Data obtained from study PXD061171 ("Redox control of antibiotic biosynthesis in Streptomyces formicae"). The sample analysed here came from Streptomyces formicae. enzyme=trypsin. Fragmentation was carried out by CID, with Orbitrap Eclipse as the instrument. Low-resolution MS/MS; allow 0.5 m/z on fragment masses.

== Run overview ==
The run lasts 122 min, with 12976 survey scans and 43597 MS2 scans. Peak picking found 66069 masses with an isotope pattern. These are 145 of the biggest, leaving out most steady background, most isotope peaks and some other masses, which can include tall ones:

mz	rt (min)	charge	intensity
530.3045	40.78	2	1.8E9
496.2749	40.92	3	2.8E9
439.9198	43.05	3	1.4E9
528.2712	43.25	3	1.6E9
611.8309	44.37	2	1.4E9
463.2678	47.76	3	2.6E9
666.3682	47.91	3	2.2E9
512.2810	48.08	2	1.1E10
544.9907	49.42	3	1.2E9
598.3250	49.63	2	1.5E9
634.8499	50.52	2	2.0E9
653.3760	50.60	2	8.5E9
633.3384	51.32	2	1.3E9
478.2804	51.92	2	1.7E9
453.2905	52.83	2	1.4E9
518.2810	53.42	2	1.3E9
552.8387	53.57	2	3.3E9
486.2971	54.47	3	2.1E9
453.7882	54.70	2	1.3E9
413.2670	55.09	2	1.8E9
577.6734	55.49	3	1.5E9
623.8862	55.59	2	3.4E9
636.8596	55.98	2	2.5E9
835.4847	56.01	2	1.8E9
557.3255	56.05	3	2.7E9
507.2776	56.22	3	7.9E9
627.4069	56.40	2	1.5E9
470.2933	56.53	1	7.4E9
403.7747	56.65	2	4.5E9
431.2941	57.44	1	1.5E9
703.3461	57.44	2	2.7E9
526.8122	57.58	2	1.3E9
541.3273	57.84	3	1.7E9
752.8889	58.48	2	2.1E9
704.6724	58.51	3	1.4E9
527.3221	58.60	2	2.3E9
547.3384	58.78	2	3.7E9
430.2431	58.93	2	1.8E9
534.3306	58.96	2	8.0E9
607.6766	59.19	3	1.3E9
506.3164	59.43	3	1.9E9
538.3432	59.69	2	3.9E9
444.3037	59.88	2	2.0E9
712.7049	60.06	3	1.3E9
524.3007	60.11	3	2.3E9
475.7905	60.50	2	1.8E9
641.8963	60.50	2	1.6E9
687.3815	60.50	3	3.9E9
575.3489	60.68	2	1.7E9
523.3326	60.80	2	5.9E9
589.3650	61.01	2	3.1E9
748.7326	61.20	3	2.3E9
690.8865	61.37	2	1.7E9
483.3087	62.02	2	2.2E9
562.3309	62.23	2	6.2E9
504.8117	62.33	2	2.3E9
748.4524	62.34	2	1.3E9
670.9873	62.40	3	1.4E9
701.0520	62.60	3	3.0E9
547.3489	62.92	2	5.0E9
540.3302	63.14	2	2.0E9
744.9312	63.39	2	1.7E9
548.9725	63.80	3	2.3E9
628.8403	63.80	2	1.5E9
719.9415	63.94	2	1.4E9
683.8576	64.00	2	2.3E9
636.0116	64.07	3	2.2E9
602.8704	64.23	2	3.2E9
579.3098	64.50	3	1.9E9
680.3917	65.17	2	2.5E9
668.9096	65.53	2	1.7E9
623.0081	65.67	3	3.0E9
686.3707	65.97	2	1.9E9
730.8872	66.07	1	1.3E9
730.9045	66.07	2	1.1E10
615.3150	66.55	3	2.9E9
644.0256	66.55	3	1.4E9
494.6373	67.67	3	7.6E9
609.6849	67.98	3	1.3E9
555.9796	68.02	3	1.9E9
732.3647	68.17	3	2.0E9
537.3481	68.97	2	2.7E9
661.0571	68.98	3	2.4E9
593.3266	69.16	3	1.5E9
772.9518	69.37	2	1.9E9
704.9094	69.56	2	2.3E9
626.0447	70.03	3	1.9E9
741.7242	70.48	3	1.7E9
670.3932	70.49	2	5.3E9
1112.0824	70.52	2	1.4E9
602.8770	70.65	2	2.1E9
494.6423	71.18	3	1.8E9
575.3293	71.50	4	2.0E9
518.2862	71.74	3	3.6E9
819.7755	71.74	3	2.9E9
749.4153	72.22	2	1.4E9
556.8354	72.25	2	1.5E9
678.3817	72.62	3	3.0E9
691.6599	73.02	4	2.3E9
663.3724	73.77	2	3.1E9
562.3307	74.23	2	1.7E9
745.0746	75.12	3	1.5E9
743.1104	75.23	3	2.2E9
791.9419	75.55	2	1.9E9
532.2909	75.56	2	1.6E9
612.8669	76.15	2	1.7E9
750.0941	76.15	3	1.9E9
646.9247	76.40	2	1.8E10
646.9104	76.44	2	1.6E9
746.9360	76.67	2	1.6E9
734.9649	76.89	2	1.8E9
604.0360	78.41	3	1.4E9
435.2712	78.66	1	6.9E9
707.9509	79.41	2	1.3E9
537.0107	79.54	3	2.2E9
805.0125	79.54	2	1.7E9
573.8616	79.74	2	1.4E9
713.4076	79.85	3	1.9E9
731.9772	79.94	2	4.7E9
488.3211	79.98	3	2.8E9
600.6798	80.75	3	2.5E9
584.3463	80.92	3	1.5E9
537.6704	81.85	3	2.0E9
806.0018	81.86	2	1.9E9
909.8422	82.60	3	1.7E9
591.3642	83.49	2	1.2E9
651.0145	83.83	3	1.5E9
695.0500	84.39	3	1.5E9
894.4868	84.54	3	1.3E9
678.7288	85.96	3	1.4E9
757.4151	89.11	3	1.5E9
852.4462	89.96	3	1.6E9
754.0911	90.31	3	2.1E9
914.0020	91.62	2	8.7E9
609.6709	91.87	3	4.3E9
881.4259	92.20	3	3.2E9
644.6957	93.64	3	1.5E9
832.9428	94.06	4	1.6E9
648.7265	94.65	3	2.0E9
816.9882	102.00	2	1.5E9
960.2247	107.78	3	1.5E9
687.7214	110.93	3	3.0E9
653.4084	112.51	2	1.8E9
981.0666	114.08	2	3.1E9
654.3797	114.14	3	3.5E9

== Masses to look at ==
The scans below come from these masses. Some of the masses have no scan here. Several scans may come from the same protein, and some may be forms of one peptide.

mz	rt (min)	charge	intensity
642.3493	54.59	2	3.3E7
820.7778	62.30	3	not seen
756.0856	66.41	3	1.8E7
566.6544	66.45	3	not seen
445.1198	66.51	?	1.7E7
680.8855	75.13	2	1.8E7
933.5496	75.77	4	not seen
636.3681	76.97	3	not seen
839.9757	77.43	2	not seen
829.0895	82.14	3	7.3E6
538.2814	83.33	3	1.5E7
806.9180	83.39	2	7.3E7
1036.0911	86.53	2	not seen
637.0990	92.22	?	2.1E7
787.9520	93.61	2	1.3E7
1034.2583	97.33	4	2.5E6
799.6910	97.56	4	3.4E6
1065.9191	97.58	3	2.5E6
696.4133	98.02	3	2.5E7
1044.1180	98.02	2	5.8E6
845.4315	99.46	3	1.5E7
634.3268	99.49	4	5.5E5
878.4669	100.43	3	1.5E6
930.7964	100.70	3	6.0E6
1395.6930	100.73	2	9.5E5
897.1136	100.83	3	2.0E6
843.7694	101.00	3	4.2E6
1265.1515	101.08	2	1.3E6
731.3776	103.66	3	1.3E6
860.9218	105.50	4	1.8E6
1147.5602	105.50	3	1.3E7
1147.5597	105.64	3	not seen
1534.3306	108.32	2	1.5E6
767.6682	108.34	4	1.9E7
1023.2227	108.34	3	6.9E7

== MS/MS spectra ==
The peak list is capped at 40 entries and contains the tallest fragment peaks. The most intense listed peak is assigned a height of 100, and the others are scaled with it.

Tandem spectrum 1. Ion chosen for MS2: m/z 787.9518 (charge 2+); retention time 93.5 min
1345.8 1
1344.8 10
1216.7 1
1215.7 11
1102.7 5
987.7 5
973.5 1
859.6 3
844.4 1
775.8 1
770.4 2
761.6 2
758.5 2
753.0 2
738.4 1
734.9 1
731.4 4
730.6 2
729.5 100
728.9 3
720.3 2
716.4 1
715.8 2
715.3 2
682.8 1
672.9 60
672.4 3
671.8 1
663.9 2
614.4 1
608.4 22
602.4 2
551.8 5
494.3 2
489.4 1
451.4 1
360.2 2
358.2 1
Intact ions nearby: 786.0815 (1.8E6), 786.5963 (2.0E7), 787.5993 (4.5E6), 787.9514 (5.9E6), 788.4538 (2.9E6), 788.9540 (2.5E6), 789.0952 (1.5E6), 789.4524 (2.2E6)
Assignment: [TMTpro]-ALLEQGADIEIV
Confidence: probable
Next best: none
Protein: NAD-dependent glyceraldehyde-3-phosphate dehydrogenase (KY5_1871c, A0A291Q5A1)
Matched peaks:
y3: 360.2
b2: 489.4
b4: 731.4
b5: 859.6
b7: 987.7
b8: 1102.7
b9: 1215.7
b10: 1344.8
b9 M+1: 1216.7
b10 M+1: 1345.8

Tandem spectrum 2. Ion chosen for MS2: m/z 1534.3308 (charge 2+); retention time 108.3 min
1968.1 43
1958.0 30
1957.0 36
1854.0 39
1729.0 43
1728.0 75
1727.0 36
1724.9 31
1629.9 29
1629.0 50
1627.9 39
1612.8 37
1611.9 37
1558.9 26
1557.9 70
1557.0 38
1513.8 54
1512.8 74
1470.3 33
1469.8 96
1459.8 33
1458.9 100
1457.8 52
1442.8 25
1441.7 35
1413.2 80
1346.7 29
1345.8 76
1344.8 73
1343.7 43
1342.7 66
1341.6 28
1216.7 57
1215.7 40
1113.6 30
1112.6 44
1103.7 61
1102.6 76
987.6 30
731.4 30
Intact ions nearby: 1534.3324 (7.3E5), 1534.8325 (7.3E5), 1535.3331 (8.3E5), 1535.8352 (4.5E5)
Relative to scan 1, the neutral mass is about 1492.76 Da heavier. The peaks in common include that scan's b4, b7, b8, b9 and b10.
Assignment: [TMTpro]-ALLEQGADIEIVAVNDLGDTATTAHLL
Confidence: probable
Next best: none
Protein: NAD-dependent glyceraldehyde-3-phosphate dehydrogenase (KY5_1871c, A0A291Q5A1)
Matched peaks:
y11: 1112.6
y13: 1341.6
b4: 731.4
b7: 987.6
b8: 1102.6
b9: 1215.7
b10: 1344.8
b11: 1457.8
b12: 1557.0
b13: 1627.9
b14: 1727.0
b8 M+1: 1103.7
y11 M+1: 1113.6
b10 M+1: 1345.8

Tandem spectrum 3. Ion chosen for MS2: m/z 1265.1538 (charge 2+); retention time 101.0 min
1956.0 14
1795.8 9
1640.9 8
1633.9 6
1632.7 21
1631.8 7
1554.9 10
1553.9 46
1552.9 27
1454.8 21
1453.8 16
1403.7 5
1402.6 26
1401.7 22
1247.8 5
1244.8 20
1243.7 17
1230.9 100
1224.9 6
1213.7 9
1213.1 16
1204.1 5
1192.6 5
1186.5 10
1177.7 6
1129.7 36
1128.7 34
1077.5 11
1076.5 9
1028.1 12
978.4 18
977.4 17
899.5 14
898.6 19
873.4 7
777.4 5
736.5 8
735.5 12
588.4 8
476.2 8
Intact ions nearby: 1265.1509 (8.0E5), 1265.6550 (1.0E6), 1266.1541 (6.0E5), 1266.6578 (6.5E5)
Assignment: [TMTpro]-GILFYTEDPIVSSDIVSDPAS
Confidence: probable
Next best: none
Protein: NAD-dependent glyceraldehyde-3-phosphate dehydrogenase (KY5_1871c, A0A291Q5A1)
Matched peaks:
y5: 476.2
y10: 977.4
y11: 1076.5
y14: 1401.7
y16: 1631.8
b3: 588.4
b4: 735.5
b5: 898.6
b7: 1128.7
b8: 1243.7
b10: 1453.8
b11: 1552.9
y9-NH3: 873.4
b5 M+1: 899.5

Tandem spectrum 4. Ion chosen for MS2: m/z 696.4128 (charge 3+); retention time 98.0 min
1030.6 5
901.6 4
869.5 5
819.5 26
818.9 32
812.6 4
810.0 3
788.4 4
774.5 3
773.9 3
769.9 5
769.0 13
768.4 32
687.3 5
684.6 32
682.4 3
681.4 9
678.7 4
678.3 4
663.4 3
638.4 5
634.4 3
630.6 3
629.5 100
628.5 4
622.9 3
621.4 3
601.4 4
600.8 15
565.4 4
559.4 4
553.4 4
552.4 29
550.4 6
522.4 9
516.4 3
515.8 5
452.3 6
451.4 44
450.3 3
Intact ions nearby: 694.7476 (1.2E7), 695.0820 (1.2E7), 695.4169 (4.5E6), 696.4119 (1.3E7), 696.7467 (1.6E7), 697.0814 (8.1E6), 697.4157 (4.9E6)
Assignment: [TMTpro]-GVDIVIESTGIFTK[TMTpro]
Confidence: secure
Next best: none
Protein: NAD-dependent glyceraldehyde-3-phosphate dehydrogenase (KY5_1871c, A0A291Q5A1)
Matched peaks:
y1: 451.4
y2: 552.4
y4: 812.6
y5: 869.5
b6: 901.6
b7: 1030.6
b10(2+): 638.4
b12(2+): 768.4
b13(2+): 818.9
y3-H2O: 681.4
b8-H2O(2+): 550.4
b9-H2O(2+): 600.8
b10-H2O(2+): 629.5
b13-H2O(2+): 810.0
y1 M+1: 452.3
y2 M+1: 553.4

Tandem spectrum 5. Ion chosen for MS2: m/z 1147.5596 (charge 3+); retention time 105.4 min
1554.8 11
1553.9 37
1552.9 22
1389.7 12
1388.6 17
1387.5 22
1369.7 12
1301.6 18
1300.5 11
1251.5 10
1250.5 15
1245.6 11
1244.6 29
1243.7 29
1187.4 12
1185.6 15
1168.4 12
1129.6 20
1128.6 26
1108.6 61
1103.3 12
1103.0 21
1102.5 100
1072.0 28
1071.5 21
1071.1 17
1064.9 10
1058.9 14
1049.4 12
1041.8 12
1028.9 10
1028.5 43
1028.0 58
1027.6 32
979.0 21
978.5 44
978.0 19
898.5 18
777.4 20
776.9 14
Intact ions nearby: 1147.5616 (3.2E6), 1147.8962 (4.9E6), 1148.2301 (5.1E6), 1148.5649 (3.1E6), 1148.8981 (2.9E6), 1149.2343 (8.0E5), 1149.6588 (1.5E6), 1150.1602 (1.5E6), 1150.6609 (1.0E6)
Compared with scan 3, the neutral mass is about 911.36 Da heavier. Shared peaks include scan 3's b5, b8 and b11. Moved by the same mass: that scan's y5 to 1387.5 (y13 here).
Assignment: [TMTpro]-GILFYTEDPIVSSDIVSDPASC[Carbamidomethyl]TFDSSLT
Confidence: probable
Next best: none
Protein: NAD-dependent glyceraldehyde-3-phosphate dehydrogenase (KY5_1871c, A0A291Q5A1)
Matched peaks:
y11: 1185.6
y12: 1300.5
y13: 1387.5
b5: 898.5
b8: 1243.7
b11: 1552.9
b15(2+): 978.5
b16(2+): 1028.0
b17(2+): 1071.1
b7 or b18(2+): 1128.6
y13 M+1: 1388.6

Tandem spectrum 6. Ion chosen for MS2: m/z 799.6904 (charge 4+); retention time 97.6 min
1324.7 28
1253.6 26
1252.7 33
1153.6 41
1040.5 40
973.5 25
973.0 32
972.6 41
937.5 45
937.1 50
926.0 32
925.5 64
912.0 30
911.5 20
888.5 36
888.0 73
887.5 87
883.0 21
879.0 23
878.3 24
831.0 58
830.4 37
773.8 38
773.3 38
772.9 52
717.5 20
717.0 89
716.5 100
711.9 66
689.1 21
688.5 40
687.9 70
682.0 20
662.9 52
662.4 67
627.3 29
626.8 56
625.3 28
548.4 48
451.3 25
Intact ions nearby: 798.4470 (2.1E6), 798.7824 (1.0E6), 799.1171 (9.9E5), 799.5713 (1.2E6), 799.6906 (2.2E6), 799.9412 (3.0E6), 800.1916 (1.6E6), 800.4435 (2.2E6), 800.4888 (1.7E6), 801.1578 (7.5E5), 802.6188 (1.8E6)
Assignment: ALLEQGADIEIVAVNDLGDTATTAHLLK[TMTpro]
Confidence: probable
Next best: none
Protein: NAD-dependent glyceraldehyde-3-phosphate dehydrogenase (KY5_1871c, A0A291Q5A1)
Matched peaks:
y1: 451.3
y10(2+): 687.9
y11(2+): 716.5
y14(2+): 887.5
y15(2+): 937.1
y15(3+): 625.3
y16(2+): 972.6
y17(3+): 682.0
b10: 1040.5
b11: 1153.6
b12: 1252.7
b14(2+): 711.9
b17(2+): 883.0
b18(2+): 912.0
y14-NH3(2+) or y14-H2O(2+): 879.0
b12 M+1: 1253.6

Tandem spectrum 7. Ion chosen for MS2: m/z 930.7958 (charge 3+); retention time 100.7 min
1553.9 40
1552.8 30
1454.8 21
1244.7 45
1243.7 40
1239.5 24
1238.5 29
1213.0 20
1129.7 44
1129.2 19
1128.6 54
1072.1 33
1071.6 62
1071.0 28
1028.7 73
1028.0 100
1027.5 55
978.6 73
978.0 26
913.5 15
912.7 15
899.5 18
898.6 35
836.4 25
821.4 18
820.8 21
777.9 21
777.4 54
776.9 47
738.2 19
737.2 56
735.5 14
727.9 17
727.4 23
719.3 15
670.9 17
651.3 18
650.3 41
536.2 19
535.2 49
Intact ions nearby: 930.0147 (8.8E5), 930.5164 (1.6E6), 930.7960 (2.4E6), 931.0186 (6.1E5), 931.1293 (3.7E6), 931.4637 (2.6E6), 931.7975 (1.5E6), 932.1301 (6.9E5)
Compared with scan 3, this peptide measures about 261.07 Da heavier. Shared peaks include scan 3's b4, b5, b8 and b11. Moved by the same mass: scan 3's y5 to 737.2 (y7 here), y10 to 1238.5 (y12 here).
Assignment: [TMTpro]-GILFYTEDPIVSSDIVSDPASC[Carbamidomethyl]T
Confidence: probable
Next best: none
Protein: NAD-dependent glyceraldehyde-3-phosphate dehydrogenase (KY5_1871c, A0A291Q5A1)
Matched peaks:
y5: 535.2
y6: 650.3
y7: 737.2
y8: 836.4
y12: 1238.5
b4: 735.5
b5: 898.6
b8: 1243.7
b9(2+): 670.9
b10(2+): 727.4
b11: 1552.8
b11(2+): 777.4
b12(2+): 820.8
b15(2+): 978.0
b16(2+): 1028.0
b17(2+): 1071.6
b20(2+): 1213.0
y7-H2O: 719.3
b14-H2O(2+): 912.7
b7 or b18(2+): 1128.6
y5 M+1: 536.2
y6 M+1: 651.3
y7 M+1: 738.2
b5 M+1: 899.5
y12 M+1: 1239.5

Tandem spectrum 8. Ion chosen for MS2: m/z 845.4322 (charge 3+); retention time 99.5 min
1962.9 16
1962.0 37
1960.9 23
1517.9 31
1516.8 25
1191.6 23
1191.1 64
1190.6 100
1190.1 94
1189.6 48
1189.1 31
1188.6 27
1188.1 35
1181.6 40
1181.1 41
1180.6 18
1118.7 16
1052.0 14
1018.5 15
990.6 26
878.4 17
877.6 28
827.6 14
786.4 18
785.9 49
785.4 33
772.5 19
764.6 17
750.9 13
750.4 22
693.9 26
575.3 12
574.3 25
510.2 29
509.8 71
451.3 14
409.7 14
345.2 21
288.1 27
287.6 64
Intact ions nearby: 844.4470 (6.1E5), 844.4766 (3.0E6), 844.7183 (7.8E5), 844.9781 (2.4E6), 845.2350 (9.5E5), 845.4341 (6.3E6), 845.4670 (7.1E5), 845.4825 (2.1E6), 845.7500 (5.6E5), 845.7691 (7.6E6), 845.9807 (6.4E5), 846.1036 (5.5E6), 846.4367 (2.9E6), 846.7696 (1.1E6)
Assignment: [TMTpro]-ELGC[Carbamidomethyl]LIQVALDAEEN[Deamidated]GRGER
Confidence: probable
Next best: none
Protein: Pyridoxal phosphate homeostasis protein (KY5_2060c, A0A291Q6A5)
Matched peaks:
y5: 574.3
y5(2+): 287.6
y6(2+): 345.2
y7(2+): 409.7
y9: 1018.5
y9(2+): 509.8
b5: 877.6
b6: 990.6
b7: 1118.7
b11: 1516.8
b15: 1960.9
b19(2+): 1180.6
b12-H2O(2+): 785.9
b11-H2O(2+) or b11-NH3(2+): 750.4
y14-NH3(2+) or b4: 764.6
y5 M+1: 575.3
b5 M+1: 878.4

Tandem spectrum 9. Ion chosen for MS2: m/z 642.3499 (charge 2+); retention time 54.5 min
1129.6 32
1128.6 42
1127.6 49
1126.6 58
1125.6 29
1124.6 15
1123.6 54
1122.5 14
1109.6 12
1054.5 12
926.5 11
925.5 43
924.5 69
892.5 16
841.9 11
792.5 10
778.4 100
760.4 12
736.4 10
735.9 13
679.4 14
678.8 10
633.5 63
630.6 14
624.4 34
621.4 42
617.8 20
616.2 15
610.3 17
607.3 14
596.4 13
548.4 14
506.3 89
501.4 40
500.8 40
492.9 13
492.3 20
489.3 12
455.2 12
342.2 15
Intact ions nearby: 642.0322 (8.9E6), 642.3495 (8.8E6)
Assignment: [TMTpro]-SGVTEPFSR
Confidence: probable
Next best: none
Protein: Transcriptional repressor NrdR (nrdR, A0A291QGL6)
Matched peaks:
y4: 506.3
y6: 736.4
y8: 892.5
b3: 548.4
b5: 778.4
b8: 1109.6
y4-NH3: 489.3
b5-H2O: 760.4
parent-H2O(2+): 633.5

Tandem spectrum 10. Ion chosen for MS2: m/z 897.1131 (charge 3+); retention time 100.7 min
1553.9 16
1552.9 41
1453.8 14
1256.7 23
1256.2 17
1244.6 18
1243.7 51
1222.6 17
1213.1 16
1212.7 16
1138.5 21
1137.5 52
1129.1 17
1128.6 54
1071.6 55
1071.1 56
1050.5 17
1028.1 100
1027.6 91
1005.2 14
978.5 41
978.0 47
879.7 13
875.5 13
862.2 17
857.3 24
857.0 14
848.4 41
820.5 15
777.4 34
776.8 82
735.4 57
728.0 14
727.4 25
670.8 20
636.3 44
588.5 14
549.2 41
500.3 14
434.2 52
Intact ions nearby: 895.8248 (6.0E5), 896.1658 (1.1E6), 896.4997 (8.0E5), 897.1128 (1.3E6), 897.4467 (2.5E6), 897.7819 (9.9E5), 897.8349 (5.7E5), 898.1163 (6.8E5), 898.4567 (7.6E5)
Relative to scan 7, this peptide measures about 101.05 Da lighter. Shared peaks include scan 7's b8, b11, b12(2+), b15(2+), b16(2+) and b20(2+). Shifted by that mass: scan 7's y5 to 434.2 (y4 here), y6 to 549.2 (y5 here), y7 to 636.3 (y6 here), y12 to 1137.5 (y11 here).
Assignment: [TMTpro]-GILFYTEDPIVSSDIVSDPASC[Carbamidomethyl]
Confidence: secure
Next best: none
Protein: NAD-dependent glyceraldehyde-3-phosphate dehydrogenase (KY5_1871c, A0A291Q5A1)
Matched peaks:
y4: 434.2
y5: 549.2
y6: 636.3
y8: 848.4
y10: 1050.5
y11: 1137.5
b3: 588.5
b6(2+): 500.3
b8: 1243.7
b10: 1453.8
b11: 1552.9
b11(2+): 776.8
b12(2+): 820.5
b15(2+): 978.0
b16(2+): 1027.6
b17(2+): 1071.1
b20(2+): 1213.1
b21(2+): 1256.2
b4 or y7: 735.4
b7 or b18(2+): 1128.6
y11 M+1: 1138.5
b8 M+1: 1244.6
b11 M+1: 1553.9

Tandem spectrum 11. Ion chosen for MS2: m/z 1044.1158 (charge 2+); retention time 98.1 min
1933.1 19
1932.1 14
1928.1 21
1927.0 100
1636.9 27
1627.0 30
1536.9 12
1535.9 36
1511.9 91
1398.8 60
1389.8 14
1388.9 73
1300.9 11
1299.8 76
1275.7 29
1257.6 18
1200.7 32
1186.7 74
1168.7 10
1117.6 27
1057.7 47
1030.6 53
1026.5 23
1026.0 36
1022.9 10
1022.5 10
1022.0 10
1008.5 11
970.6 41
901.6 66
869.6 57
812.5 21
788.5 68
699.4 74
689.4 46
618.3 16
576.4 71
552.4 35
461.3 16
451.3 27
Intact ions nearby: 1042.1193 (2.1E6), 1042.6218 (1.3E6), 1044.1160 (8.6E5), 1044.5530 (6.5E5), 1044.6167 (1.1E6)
Same neutral mass as scan 4, in a different charge state and at about the same time. Recurring here: scan 4's b6, b7, y1, y2, y4 and y5.
Assignment: [TMTpro]-GVDIVIESTGIFTK[TMTpro]
Confidence: secure
Next best: none
Protein: NAD-dependent glyceraldehyde-3-phosphate dehydrogenase (KY5_1871c, A0A291Q5A1)
Matched peaks:
y1: 451.3
y2: 552.4
y3: 699.4
y4: 812.5
y5: 869.6
y6: 970.6
y7: 1057.7
y8: 1186.7
y9: 1299.8
y10: 1398.8
y11: 1511.9
y12: 1627.0
b2: 461.3
b3: 576.4
b4: 689.4
b5: 788.5
b6: 901.6
b7: 1030.6
b8: 1117.6
b10: 1275.7
b11: 1388.9
b12: 1535.9
b13: 1636.9
y8-H2O: 1168.7
b9-H2O: 1200.7
b10-H2O: 1257.6
y9 M+1: 1300.9
b11 M+1: 1389.8
b12 M+1: 1536.9

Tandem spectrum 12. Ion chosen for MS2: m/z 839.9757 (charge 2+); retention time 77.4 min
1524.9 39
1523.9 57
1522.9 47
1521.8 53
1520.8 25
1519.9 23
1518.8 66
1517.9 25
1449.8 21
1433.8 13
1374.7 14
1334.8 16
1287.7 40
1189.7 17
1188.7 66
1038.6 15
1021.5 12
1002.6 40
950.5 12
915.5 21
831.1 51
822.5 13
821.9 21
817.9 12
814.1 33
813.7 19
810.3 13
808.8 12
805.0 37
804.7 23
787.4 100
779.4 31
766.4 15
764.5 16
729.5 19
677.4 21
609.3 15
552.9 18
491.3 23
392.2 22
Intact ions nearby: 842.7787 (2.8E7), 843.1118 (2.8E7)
Assignment: [TMTpro]-SVWSGEATLVVAR
Confidence: secure
Next best: none
Protein: ATP synthase epsilon chain (atpC, A0A291QFD2)
Matched peaks:
y7: 729.5
y9: 915.5
y10: 1002.6
y11: 1188.7
y12: 1287.7
b1: 392.2
b2: 491.3
b3: 677.4
b4: 764.5
b6: 950.5
b7: 1021.5
b10: 1334.8
b11: 1433.8
parent-H2O(2+): 831.1
y11 M+1: 1189.7

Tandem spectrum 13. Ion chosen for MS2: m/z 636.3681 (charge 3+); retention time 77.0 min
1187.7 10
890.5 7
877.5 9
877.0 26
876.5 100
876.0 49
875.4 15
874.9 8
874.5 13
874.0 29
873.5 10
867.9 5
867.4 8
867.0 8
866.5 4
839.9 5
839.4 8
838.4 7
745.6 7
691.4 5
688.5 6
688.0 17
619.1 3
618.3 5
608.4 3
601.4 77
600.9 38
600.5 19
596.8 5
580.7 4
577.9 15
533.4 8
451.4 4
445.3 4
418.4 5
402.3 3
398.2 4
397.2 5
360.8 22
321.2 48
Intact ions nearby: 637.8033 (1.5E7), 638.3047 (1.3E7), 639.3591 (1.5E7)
Assignment: [TMTpro]-IDSAFYADLK[TMTpro]R
Confidence: probable
Next best: none
Protein: Secreted protein (KY5_0662c, A0A291Q1R5)
Matched peaks:
y3(2+): 360.8
y9(2+): 688.0
y10(2+): 745.6
b2: 533.4
b4: 691.4
b5: 838.4
b8: 1187.7
b10(2+): 867.0

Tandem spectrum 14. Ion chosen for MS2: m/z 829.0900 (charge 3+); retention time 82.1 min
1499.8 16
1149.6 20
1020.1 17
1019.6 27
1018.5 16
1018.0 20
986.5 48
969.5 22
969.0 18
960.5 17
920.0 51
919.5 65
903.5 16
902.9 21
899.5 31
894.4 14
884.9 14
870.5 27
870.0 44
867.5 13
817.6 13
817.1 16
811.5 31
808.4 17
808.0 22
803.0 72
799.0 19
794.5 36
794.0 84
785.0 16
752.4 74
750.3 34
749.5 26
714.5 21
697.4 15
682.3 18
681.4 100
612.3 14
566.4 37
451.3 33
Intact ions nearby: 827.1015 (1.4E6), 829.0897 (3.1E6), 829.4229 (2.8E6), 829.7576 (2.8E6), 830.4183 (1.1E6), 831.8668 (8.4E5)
Assignment: TSDGSTVVAAVHGGFISFADDK[TMTpro]
Confidence: secure
Next best: none
Protein: ATP synthase epsilon chain (atpC, A0A291QFD2)
Matched peaks:
y1: 451.3
y2: 566.4
y3: 681.4
y4: 752.4
y5: 899.5
y6: 986.5
y11(2+): 749.5
y12(2+): 799.0
y14(2+): 870.0
y15(2+): 919.5
y16(2+): 969.0
y17(2+): 1019.6
b16: 1499.8
b16(2+): 750.3
b17(2+): 794.0
b18(2+): 867.5
b19(2+): 902.9
b21(2+): 1018.0
b17-H2O(2+): 785.0
b19-H2O(2+) or b19-NH3(2+): 894.4
y3 M+1: 682.3

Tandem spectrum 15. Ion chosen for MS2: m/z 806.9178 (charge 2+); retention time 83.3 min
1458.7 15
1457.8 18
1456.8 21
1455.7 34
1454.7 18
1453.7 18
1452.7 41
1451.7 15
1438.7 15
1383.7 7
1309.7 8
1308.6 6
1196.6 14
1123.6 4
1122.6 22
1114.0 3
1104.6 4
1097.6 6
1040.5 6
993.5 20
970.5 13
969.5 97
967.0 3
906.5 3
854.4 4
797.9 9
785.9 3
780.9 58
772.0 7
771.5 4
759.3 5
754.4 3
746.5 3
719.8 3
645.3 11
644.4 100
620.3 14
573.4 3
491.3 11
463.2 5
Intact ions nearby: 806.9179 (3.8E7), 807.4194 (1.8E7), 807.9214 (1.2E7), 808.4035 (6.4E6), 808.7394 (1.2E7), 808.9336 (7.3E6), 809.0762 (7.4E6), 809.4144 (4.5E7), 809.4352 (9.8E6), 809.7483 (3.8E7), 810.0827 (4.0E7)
Assignment: [TMTpro]-WESFDAGVLER
Confidence: secure
Next best: none
Protein: Chorismate dehydratase (mqnA, A0A291QDT4)
Matched peaks:
y5: 573.4
y6: 644.4
y7: 759.3
y8: 906.5
y9: 993.5
y10: 1122.6
b1: 491.3
b2: 620.3
b4: 854.4
b5: 969.5
b6: 1040.5
b7: 1097.6
b8: 1196.6
b9: 1309.7
b10: 1438.7
y10-H2O: 1104.6
a1: 463.2
parent-H2O(2+): 797.9
y6 M+1: 645.3
b5 M+1: 970.5
y10 M+1: 1123.6

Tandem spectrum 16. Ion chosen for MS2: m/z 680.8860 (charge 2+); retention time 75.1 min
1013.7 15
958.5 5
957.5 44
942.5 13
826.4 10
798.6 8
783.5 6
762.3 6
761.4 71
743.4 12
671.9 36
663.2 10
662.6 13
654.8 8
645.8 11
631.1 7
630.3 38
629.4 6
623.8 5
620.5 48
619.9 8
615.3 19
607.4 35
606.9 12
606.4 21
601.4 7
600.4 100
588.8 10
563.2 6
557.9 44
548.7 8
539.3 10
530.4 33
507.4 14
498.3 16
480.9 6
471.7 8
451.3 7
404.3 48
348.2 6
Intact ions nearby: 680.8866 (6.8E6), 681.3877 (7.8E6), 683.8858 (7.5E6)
Assignment: [TMTpro]-VPVPTGSATDL
Confidence: secure
Next best: none
Protein: NAD-dependent glyceraldehyde-3-phosphate dehydrogenase (KY5_1871c, A0A291Q5A1)
Matched peaks:
y3: 348.2
y6: 563.2
y8: 761.4
y10: 957.5
b1: 404.3
b3: 600.4
b5: 798.6
b7: 942.5
b8: 1013.7
y8-H2O: 743.4
parent-H2O(2+): 671.9
b3 M+1: 601.4
y8 M+1: 762.3
y10 M+1: 958.5

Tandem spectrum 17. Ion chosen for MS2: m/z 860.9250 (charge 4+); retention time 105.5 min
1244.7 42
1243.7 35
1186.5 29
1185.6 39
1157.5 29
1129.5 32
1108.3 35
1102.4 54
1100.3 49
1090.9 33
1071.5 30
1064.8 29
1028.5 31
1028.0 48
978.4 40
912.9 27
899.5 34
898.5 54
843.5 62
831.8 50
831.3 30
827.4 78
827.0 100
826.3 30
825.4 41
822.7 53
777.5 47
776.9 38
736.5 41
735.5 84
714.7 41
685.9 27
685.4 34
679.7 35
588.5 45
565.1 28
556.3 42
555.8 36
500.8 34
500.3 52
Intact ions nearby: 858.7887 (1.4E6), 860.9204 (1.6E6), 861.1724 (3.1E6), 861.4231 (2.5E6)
The same neutral mass as scan 5, at another charge and at about the same time. The peaks in common include scan 5's b8, b15(2+), b16(2+) and y11.
Assignment: [TMTpro]-GILFYTEDPIVSSDIVSDPASC[Carbamidomethyl]TFDSSLT
Confidence: uncertain
Next best: none
Protein: NAD-dependent glyceraldehyde-3-phosphate dehydrogenase (KY5_1871c, A0A291Q5A1), if the peptide is right
Matched peaks:
y11: 1185.6
b3: 588.5
b4: 735.5
b7(2+): 565.1
b8: 1243.7
b15(2+): 978.4
b16(2+): 1028.0
b14-H2O(2+) or b14-NH3(2+): 912.9
b4 M+1: 736.5
y11 M+1: 1186.5

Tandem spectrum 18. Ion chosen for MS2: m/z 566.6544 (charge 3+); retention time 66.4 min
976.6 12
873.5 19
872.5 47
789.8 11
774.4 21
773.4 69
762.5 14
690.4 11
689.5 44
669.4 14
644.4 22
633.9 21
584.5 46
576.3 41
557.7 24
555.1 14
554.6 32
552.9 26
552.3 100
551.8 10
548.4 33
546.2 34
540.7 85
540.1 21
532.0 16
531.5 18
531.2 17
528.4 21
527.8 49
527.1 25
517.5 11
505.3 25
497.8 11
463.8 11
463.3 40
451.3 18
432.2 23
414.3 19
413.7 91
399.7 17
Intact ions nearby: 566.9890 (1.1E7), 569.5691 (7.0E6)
Assignment: [TMTpro]-AAELHVELVAADR
Confidence: secure
Next best: none
Protein: ATP synthase epsilon chain (atpC, A0A291QFD2)
Matched peaks:
y4: 432.2
y5: 531.2
y6: 644.4
y7: 773.4
y8: 872.5
y9(2+): 505.3
b3: 576.3
b4: 689.5
b5(2+): 413.7
b6(2+): 463.3
b7(2+): 527.8
b8(2+): 584.5
b9(2+): 633.9
b10(2+): 669.4
b12(2+): 762.5
a3: 548.4
b4 M+1: 690.4
y7 M+1: 774.4
y8 M+1: 873.5

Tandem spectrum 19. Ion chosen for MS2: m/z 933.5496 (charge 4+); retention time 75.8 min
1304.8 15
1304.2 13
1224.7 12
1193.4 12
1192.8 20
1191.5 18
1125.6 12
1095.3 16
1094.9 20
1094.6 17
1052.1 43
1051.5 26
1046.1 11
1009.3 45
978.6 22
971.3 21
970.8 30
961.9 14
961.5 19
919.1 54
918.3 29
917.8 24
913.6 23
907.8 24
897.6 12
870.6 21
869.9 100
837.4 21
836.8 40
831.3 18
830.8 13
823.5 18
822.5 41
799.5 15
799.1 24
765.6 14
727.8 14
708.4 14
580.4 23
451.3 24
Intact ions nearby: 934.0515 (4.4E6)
Assignment: [TMTpro]-K[TMTpro]VLISAPAK[TMTpro]DEDITIVM[Oxidation]GVNQEK[TMTpro]
Confidence: secure
Next best: none
Protein: NAD-dependent glyceraldehyde-3-phosphate dehydrogenase (KY5_1871c, A0A291Q5A1)
Matched peaks:
y1: 451.3
y2: 580.4
y3: 708.4
y4: 822.5
y6: 978.6
y7: 1125.6
y8: 1224.7
b12(3+): 727.8
b15(3+): 836.8
b16(2+): 1304.2
b16(3+): 869.9
b19(3+): 970.8
b21(3+): 1051.5
b22(3+): 1094.6
y6-NH3: 961.5
a6: 1192.8
y4 M+1: 823.5

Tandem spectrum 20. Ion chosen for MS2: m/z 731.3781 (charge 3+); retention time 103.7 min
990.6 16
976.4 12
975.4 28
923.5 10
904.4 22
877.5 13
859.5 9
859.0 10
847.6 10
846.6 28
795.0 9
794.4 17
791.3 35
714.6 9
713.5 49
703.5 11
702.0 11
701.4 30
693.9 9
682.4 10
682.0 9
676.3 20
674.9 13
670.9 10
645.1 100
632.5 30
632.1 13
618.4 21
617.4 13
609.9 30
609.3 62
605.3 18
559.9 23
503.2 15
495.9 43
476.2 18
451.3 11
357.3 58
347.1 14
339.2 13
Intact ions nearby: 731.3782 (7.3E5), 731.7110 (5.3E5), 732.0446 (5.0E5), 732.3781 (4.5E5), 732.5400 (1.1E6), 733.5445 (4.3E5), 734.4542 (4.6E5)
Against scan 8, the neutral mass is about 342.16 Da lighter. Shared peaks include that scan's b5 and b6. Moved by the same mass: that scan's y9 to 676.3 (y6 here).
Assignment: [TMTpro]-ELGC[Carbamidomethyl]LIQVALDAEEN[Deamidated]GR
Confidence: probable
Next best: none
Protein: Pyridoxal phosphate homeostasis protein (KY5_2060c, A0A291Q6A5)
Matched peaks:
y3: 347.1
y4: 476.2
y5: 605.3
y6: 676.3
y7: 791.3
y8: 904.4
y9: 975.4
y14(2+): 795.0
b5: 877.5
b6: 990.6
b6(2+): 495.9
b8(2+): 609.3
b9(2+): 645.1
b10(2+): 701.4
b12(2+): 794.4
b13(2+): 859.0
b14(2+): 923.5
y9 M+1: 976.4

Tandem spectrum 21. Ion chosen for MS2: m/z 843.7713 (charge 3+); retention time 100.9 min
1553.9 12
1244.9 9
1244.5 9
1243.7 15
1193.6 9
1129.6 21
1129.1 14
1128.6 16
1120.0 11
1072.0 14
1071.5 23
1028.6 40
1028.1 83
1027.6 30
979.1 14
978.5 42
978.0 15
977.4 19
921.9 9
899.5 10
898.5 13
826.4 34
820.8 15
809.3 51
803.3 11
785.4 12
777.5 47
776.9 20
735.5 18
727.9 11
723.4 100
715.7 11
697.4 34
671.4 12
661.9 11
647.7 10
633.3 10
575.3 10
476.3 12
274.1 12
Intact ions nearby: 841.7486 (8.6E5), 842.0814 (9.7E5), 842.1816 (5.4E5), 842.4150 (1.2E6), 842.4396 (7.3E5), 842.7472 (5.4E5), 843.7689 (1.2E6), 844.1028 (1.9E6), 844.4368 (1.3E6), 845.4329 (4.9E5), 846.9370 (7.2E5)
Same neutral mass as scan 3, at another charge and at about the same time. Recurring here: scan 3's b4, b5, b8, y5 and y10.
Assignment: [TMTpro]-GILFYTEDPIVSSDIVSDPAS
Confidence: probable
Next best: none
Protein: NAD-dependent glyceraldehyde-3-phosphate dehydrogenase (KY5_1871c, A0A291Q5A1)
Matched peaks:
y3: 274.1
y5: 476.3
y6: 575.3
y8: 803.3
y10: 977.4
b4: 735.5
b5: 898.5
b8: 1243.7
b10(2+): 727.9
b11(2+): 776.9
b12(2+): 820.8
b14(2+): 921.9
b15(2+): 978.5
b16(2+): 1027.6
b17(2+): 1071.5
y8-H2O: 785.4
b18-H2O(2+) or b18-NH3(2+): 1120.0
b7 or b18(2+): 1128.6
b8 M+1: 1244.5

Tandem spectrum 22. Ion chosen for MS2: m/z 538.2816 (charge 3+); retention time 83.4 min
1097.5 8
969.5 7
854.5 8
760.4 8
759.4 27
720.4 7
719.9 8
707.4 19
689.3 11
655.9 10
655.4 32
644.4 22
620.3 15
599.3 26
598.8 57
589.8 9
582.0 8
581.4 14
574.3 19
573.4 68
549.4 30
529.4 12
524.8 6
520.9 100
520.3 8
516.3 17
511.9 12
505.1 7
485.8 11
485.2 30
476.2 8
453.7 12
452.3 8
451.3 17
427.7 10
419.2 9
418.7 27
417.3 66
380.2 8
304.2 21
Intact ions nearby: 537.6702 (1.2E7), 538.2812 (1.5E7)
Same neutral mass as scan 15, in a different charge state and at about the same time. The peaks in common include scan 15's b2, b4, b5, b7, y5, y6 and y7.
Assignment: [TMTpro]-WESFDAGVLER
Confidence: secure
Next best: none
Protein: Chorismate dehydratase (mqnA, A0A291QDT4)
Matched peaks:
y2: 304.2
y3: 417.3
y4: 516.3
y5: 573.4
y6: 644.4
y7: 759.4
y7(2+): 380.2
y8(2+): 453.7
b2: 620.3
b3: 707.4
b4: 854.5
b4(2+): 427.7
b5: 969.5
b5(2+): 485.2
b6(2+): 520.9
b7: 1097.5
b7(2+): 549.4
b8(2+): 598.8
b9(2+): 655.4
b10(2+): 719.9
b3-H2O: 689.3
b5-H2O(2+): 476.2
b6-H2O(2+): 511.9
b8-H2O(2+): 589.8
y5 M+1: 574.3
y7 M+1: 760.4

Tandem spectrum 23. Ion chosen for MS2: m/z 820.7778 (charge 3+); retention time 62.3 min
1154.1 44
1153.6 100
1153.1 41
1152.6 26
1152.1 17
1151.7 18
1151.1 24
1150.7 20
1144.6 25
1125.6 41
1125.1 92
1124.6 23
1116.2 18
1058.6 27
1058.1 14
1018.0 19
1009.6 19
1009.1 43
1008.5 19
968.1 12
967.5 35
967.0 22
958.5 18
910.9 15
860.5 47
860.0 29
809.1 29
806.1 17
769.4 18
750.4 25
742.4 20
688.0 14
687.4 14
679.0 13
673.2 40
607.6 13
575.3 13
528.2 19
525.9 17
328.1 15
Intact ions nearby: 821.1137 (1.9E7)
Assignment: [TMTpro]-LK[TMTpro]AEVSHTEDTITVDGH
Confidence: secure
Next best: none
Protein: NAD-dependent glyceraldehyde-3-phosphate dehydrogenase (KY5_1871c, A0A291Q5A1)
Matched peaks:
y3: 328.1
y5: 528.2
y7: 742.4
y15(2+): 806.1
b4(2+): 525.9
b5(2+): 575.3
b7(2+): 687.4
b10(2+): 860.0
b11(2+): 910.9
b11(3+): 607.6
b12(2+): 967.5
b13(2+): 1018.0
b15(2+): 1125.1
b15(3+): 750.4
b16(2+): 1153.6
b16(3+): 769.4
b13-H2O(2+): 1008.5
b14-H2O(2+): 1058.1

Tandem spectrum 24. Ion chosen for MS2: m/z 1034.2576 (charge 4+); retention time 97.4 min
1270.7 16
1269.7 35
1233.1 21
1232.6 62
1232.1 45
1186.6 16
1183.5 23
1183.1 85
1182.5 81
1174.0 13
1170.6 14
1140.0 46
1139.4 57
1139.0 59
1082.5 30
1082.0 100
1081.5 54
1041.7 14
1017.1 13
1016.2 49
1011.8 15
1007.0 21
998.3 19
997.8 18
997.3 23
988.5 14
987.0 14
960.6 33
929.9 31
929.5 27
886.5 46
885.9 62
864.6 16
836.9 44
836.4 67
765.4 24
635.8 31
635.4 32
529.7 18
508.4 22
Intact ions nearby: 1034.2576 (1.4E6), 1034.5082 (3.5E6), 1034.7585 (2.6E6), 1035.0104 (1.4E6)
Assignment: [TMTpro]-FYTEDPIVSSDIVSDPASC[Carbamidomethyl]TFDSSLTMVQEGK[TMTpro]
Confidence: probable
Next best: none
Protein: NAD-dependent glyceraldehyde-3-phosphate dehydrogenase (KY5_1871c, A0A291Q5A1)
Matched peaks:
y2: 508.4
y4: 765.4
y5: 864.6
y15(2+): 997.8
y17(2+): 1081.5
y18(2+): 1139.0
y19(2+): 1182.5
y20(2+): 1232.1
b5: 960.6
b7: 1170.6
b8: 1269.7
b14(2+): 929.5
b15(2+): 987.0
b8 M+1: 1270.7

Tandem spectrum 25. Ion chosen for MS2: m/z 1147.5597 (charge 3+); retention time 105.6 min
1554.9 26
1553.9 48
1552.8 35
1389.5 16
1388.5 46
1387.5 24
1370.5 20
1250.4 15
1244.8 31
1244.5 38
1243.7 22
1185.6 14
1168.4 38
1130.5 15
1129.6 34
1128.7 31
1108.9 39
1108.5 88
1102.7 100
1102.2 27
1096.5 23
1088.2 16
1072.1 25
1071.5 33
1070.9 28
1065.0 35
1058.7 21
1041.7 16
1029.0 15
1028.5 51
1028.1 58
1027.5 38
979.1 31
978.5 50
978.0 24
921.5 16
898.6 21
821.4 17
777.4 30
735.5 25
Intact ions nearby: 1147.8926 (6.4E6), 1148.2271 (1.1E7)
The same precursor as scan 5 and at about the same time. Recurring here: that scan's b5, b8, b11, b15(2+), b17(2+), y11 and y13.
Assignment: [TMTpro]-GILFYTEDPIVSSDIVSDPASC[Carbamidomethyl]TFDSSLT
Confidence: probable
Next best: none
Protein: NAD-dependent glyceraldehyde-3-phosphate dehydrogenase (KY5_1871c, A0A291Q5A1)
Matched peaks:
y11: 1185.6
y13: 1387.5
b4: 735.5
b5: 898.6
b8: 1243.7
b11: 1552.8
b14(2+): 921.5
b15(2+): 978.5
b16(2+): 1027.5
b17(2+): 1071.5
b7 or b18(2+): 1128.7

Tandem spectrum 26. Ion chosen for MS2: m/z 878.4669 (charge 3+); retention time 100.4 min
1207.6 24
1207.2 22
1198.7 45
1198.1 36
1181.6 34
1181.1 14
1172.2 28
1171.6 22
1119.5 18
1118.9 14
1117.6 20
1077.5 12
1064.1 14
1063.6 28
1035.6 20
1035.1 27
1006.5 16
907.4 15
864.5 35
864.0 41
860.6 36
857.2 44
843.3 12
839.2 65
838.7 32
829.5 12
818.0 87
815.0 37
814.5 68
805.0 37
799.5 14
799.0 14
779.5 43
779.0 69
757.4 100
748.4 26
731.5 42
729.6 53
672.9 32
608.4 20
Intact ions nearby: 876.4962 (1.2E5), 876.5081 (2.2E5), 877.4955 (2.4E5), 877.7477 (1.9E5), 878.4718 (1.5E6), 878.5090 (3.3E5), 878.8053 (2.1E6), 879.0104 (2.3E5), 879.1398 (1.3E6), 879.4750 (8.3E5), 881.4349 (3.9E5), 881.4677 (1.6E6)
Assignment: [TMTpro]-ALLEQGADIEIVAVNDLGDTATT
Confidence: uncertain
Next best: none
Protein: NAD-dependent glyceraldehyde-3-phosphate dehydrogenase (KY5_1871c, A0A291Q5A1), if the peptide is right
Matched peaks:
y9: 907.4
y10: 1006.5
y11: 1077.5
b4: 731.5
b11(2+): 729.6
b12(2+): 779.0
b13(2+): 814.5
b14(2+): 864.0
b17(2+): 1035.1
b18(2+): 1063.6
b20(2+): 1171.6
b21(2+): 1207.6
b21-H2O(2+): 1198.1

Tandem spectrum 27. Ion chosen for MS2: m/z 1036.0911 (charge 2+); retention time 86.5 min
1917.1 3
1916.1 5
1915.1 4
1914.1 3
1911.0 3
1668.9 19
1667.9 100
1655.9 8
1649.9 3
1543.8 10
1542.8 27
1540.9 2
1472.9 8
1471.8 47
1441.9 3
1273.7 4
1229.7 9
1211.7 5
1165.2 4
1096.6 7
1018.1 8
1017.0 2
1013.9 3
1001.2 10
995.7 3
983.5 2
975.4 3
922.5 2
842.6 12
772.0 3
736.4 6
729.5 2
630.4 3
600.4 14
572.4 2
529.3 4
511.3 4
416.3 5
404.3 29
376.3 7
Against scan 16, this peptide measures about 710.41 Da heavier. Recurring here: that scan's b1 and b3. Moved by the same mass: scan 16's y6 to 1273.7 (y12 here), y8 to 1471.8 (y14 here), y10 to 1667.9 (y16 here).
Assignment: [TMTpro]-VPVPTGSATDLVVDLQR
Confidence: secure
Next best: none
Protein: NAD-dependent glyceraldehyde-3-phosphate dehydrogenase (KY5_1871c, A0A291Q5A1)
Matched peaks:
y3: 416.3
y5: 630.4
y6: 729.5
y7: 842.6
y12: 1273.7
y14: 1471.8
y14(2+): 736.4
y16: 1667.9
b1: 404.3
b3: 600.4
b10: 1229.7
b12: 1441.9
b13: 1540.9
b14: 1655.9
y16-H2O: 1649.9
b9-H2O: 1096.6
b10-H2O: 1211.7
a1: 376.3
a3: 572.4
y14 M+1: 1472.9
y16 M+1: 1668.9

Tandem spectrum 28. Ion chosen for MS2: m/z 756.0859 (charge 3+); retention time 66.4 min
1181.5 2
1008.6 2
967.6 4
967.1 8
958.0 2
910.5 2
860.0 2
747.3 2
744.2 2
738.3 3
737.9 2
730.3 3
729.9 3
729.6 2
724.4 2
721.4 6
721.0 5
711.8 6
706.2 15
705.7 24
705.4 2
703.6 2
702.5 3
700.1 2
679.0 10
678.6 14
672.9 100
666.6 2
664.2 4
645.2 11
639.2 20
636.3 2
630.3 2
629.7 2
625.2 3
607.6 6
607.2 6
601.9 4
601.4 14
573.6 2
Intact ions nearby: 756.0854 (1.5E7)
Assignment: [TMTpro]-LK[TMTpro]AEVSHTEDTITVD
Confidence: uncertain
Next best: none
Protein: NAD-dependent glyceraldehyde-3-phosphate dehydrogenase (KY5_1871c, A0A291Q5A1), if the peptide is right
Matched peaks:
b8(2+): 737.9
b10(2+): 860.0
b12(2+): 967.1
b7-H2O(2+): 678.6
b11-H2O(3+): 601.4
b12-H2O(3+): 639.2
b12(3+) or y6-H2O: 645.2
y12(2+) or b13-H2O(3+): 672.9

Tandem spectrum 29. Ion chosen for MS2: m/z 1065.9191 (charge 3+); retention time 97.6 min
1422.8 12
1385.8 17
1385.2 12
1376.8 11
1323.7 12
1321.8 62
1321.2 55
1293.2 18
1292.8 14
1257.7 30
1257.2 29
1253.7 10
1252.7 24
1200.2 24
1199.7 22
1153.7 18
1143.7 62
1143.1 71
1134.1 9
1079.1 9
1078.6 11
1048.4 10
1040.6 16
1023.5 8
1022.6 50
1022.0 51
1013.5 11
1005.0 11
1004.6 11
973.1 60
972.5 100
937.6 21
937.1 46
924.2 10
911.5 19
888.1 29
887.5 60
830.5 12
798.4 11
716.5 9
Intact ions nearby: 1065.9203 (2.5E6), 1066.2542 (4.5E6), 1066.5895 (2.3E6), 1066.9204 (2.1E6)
Same neutral mass as scan 6, at another charge and at about the same time. Recurring here: scan 6's b10, b11, b12, y11(2+), y14(2+), y15(2+) and y16(2+).
Assignment: ALLEQGADIEIVAVNDLGDTATTAHLLK[TMTpro]
Confidence: probable
Next best: none
Protein: NAD-dependent glyceraldehyde-3-phosphate dehydrogenase (KY5_1871c, A0A291Q5A1)
Matched peaks:
y11(2+): 716.5
y13(2+): 830.5
y14(2+): 887.5
y15(2+): 937.1
y16(2+): 972.5
y17(2+): 1022.0
y18(2+): 1078.6
y19(2+): 1143.1
y20(2+): 1200.2
y21(2+): 1257.7
y22(2+): 1292.8
y23(2+): 1321.2
y24(2+): 1385.2
y24(3+): 924.2
b8: 798.4
b9: 911.5
b10: 1040.6
b11: 1153.7
b12: 1252.7
b13: 1323.7
b14: 1422.8
b12 M+1: 1253.7

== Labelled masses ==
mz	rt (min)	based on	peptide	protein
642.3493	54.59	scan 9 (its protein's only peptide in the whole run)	[TMTpro]-SGVTEPFSR	nrdR (rests on one peptide)
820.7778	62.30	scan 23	[TMTpro]-LK[TMTpro]AEVSHTEDTITVDGH	NAD-dependent glyceraldehyde-3-phosphate dehydrogenase (A0A291Q5A1)
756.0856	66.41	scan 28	[TMTpro]-LK[TMTpro]AEVSHTEDTITVD (uncertain)	NAD-dependent glyceraldehyde-3-phosphate dehydrogenase (A0A291Q5A1), if the peptide is right
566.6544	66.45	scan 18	[TMTpro]-AAELHVELVAADR	atpC
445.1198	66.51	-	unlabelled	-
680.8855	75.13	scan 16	[TMTpro]-VPVPTGSATDL	NAD-dependent glyceraldehyde-3-phosphate dehydrogenase (A0A291Q5A1)
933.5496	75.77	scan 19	[TMTpro]-K[TMTpro]VLISAPAK[TMTpro]DEDITIVM[Oxidation]GVNQEK[TMTpro]	NAD-dependent glyceraldehyde-3-phosphate dehydrogenase (A0A291Q5A1)
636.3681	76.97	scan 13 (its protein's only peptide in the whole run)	[TMTpro]-IDSAFYADLK[TMTpro]R	Secreted protein (A0A291Q1R5) (rests on one peptide)
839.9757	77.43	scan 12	[TMTpro]-SVWSGEATLVVAR	atpC
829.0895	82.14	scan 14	TSDGSTVVAAVHGGFISFADDK[TMTpro]	atpC
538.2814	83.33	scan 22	[TMTpro]-WESFDAGVLER	mqnA
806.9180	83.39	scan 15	[TMTpro]-WESFDAGVLER	mqnA
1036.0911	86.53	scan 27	[TMTpro]-VPVPTGSATDLVVDLQR	NAD-dependent glyceraldehyde-3-phosphate dehydrogenase (A0A291Q5A1)
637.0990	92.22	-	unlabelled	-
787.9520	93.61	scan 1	[TMTpro]-ALLEQGADIEIV	NAD-dependent glyceraldehyde-3-phosphate dehydrogenase (A0A291Q5A1)
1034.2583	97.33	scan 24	[TMTpro]-FYTEDPIVSSDIVSDPASC[Carbamidomethyl]TFDSSLTMVQEGK[TMTpro]	NAD-dependent glyceraldehyde-3-phosphate dehydrogenase (A0A291Q5A1)
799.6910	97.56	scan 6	ALLEQGADIEIVAVNDLGDTATTAHLLK[TMTpro]	NAD-dependent glyceraldehyde-3-phosphate dehydrogenase (A0A291Q5A1)
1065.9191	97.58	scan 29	ALLEQGADIEIVAVNDLGDTATTAHLLK[TMTpro]	NAD-dependent glyceraldehyde-3-phosphate dehydrogenase (A0A291Q5A1)
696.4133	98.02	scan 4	[TMTpro]-GVDIVIESTGIFTK[TMTpro]	NAD-dependent glyceraldehyde-3-phosphate dehydrogenase (A0A291Q5A1)
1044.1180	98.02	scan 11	[TMTpro]-GVDIVIESTGIFTK[TMTpro]	NAD-dependent glyceraldehyde-3-phosphate dehydrogenase (A0A291Q5A1)
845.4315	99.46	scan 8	[TMTpro]-ELGC[Carbamidomethyl]LIQVALDAEEN[Deamidated]GRGER	Pyridoxal phosphate homeostasis protein (A0A291Q6A5)
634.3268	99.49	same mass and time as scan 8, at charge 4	[TMTpro]-ELGC[Carbamidomethyl]LIQVALDAEEN[Deamidated]GRGER	Pyridoxal phosphate homeostasis protein (A0A291Q6A5)
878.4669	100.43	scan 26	[TMTpro]-ALLEQGADIEIVAVNDLGDTATT (uncertain)	NAD-dependent glyceraldehyde-3-phosphate dehydrogenase (A0A291Q5A1), if the peptide is right
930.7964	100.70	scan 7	[TMTpro]-GILFYTEDPIVSSDIVSDPASC[Carbamidomethyl]T	NAD-dependent glyceraldehyde-3-phosphate dehydrogenase (A0A291Q5A1)
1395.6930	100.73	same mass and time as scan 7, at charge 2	[TMTpro]-GILFYTEDPIVSSDIVSDPASC[Carbamidomethyl]T	NAD-dependent glyceraldehyde-3-phosphate dehydrogenase (A0A291Q5A1)
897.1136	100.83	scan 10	[TMTpro]-GILFYTEDPIVSSDIVSDPASC[Carbamidomethyl]	NAD-dependent glyceraldehyde-3-phosphate dehydrogenase (A0A291Q5A1)
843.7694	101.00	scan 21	[TMTpro]-GILFYTEDPIVSSDIVSDPAS	NAD-dependent glyceraldehyde-3-phosphate dehydrogenase (A0A291Q5A1)
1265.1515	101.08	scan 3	[TMTpro]-GILFYTEDPIVSSDIVSDPAS	NAD-dependent glyceraldehyde-3-phosphate dehydrogenase (A0A291Q5A1)
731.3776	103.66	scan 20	[TMTpro]-ELGC[Carbamidomethyl]LIQVALDAEEN[Deamidated]GR	Pyridoxal phosphate homeostasis protein (A0A291Q6A5)
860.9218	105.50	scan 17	[TMTpro]-GILFYTEDPIVSSDIVSDPASC[Carbamidomethyl]TFDSSLT (uncertain)	NAD-dependent glyceraldehyde-3-phosphate dehydrogenase (A0A291Q5A1), if the peptide is right
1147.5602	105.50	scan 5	[TMTpro]-GILFYTEDPIVSSDIVSDPASC[Carbamidomethyl]TFDSSLT	NAD-dependent glyceraldehyde-3-phosphate dehydrogenase (A0A291Q5A1)
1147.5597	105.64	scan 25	[TMTpro]-GILFYTEDPIVSSDIVSDPASC[Carbamidomethyl]TFDSSLT	NAD-dependent glyceraldehyde-3-phosphate dehydrogenase (A0A291Q5A1)
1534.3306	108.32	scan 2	[TMTpro]-ALLEQGADIEIVAVNDLGDTATTAHLL	NAD-dependent glyceraldehyde-3-phosphate dehydrogenase (A0A291Q5A1)
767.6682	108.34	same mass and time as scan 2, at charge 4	[TMTpro]-ALLEQGADIEIVAVNDLGDTATTAHLL	NAD-dependent glyceraldehyde-3-phosphate dehydrogenase (A0A291Q5A1)
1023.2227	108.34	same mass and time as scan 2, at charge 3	[TMTpro]-ALLEQGADIEIVAVNDLGDTATTAHLL	NAD-dependent glyceraldehyde-3-phosphate dehydrogenase (A0A291Q5A1)

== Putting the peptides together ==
- Scans 1, 2, 3, 4, 5, 6, 7, 10, 11, 16, 19, 21, 23, 24, 25, 27 and 29: 13 peptides of NAD-dependent glyceraldehyde-3-phosphate dehydrogenase (KY5_1871c, A0A291Q5A1). These scans cover residues 20-47, 55-71, 90-103, 117-139, 235-251 and 273-307 of its 336 residues. Scans 17, 26 and 28 may belong here too.
- Scans 8 and 20: 2 peptides of Pyridoxal phosphate homeostasis protein (KY5_2060c, A0A291Q6A5). These scans cover residues 123-142 of its 239 residues.
- Scans 12, 14 and 18: 3 peptides of ATP synthase epsilon chain (atpC, A0A291QFD2). These scans cover residues 2-27 and 55-76 of its 123 residues.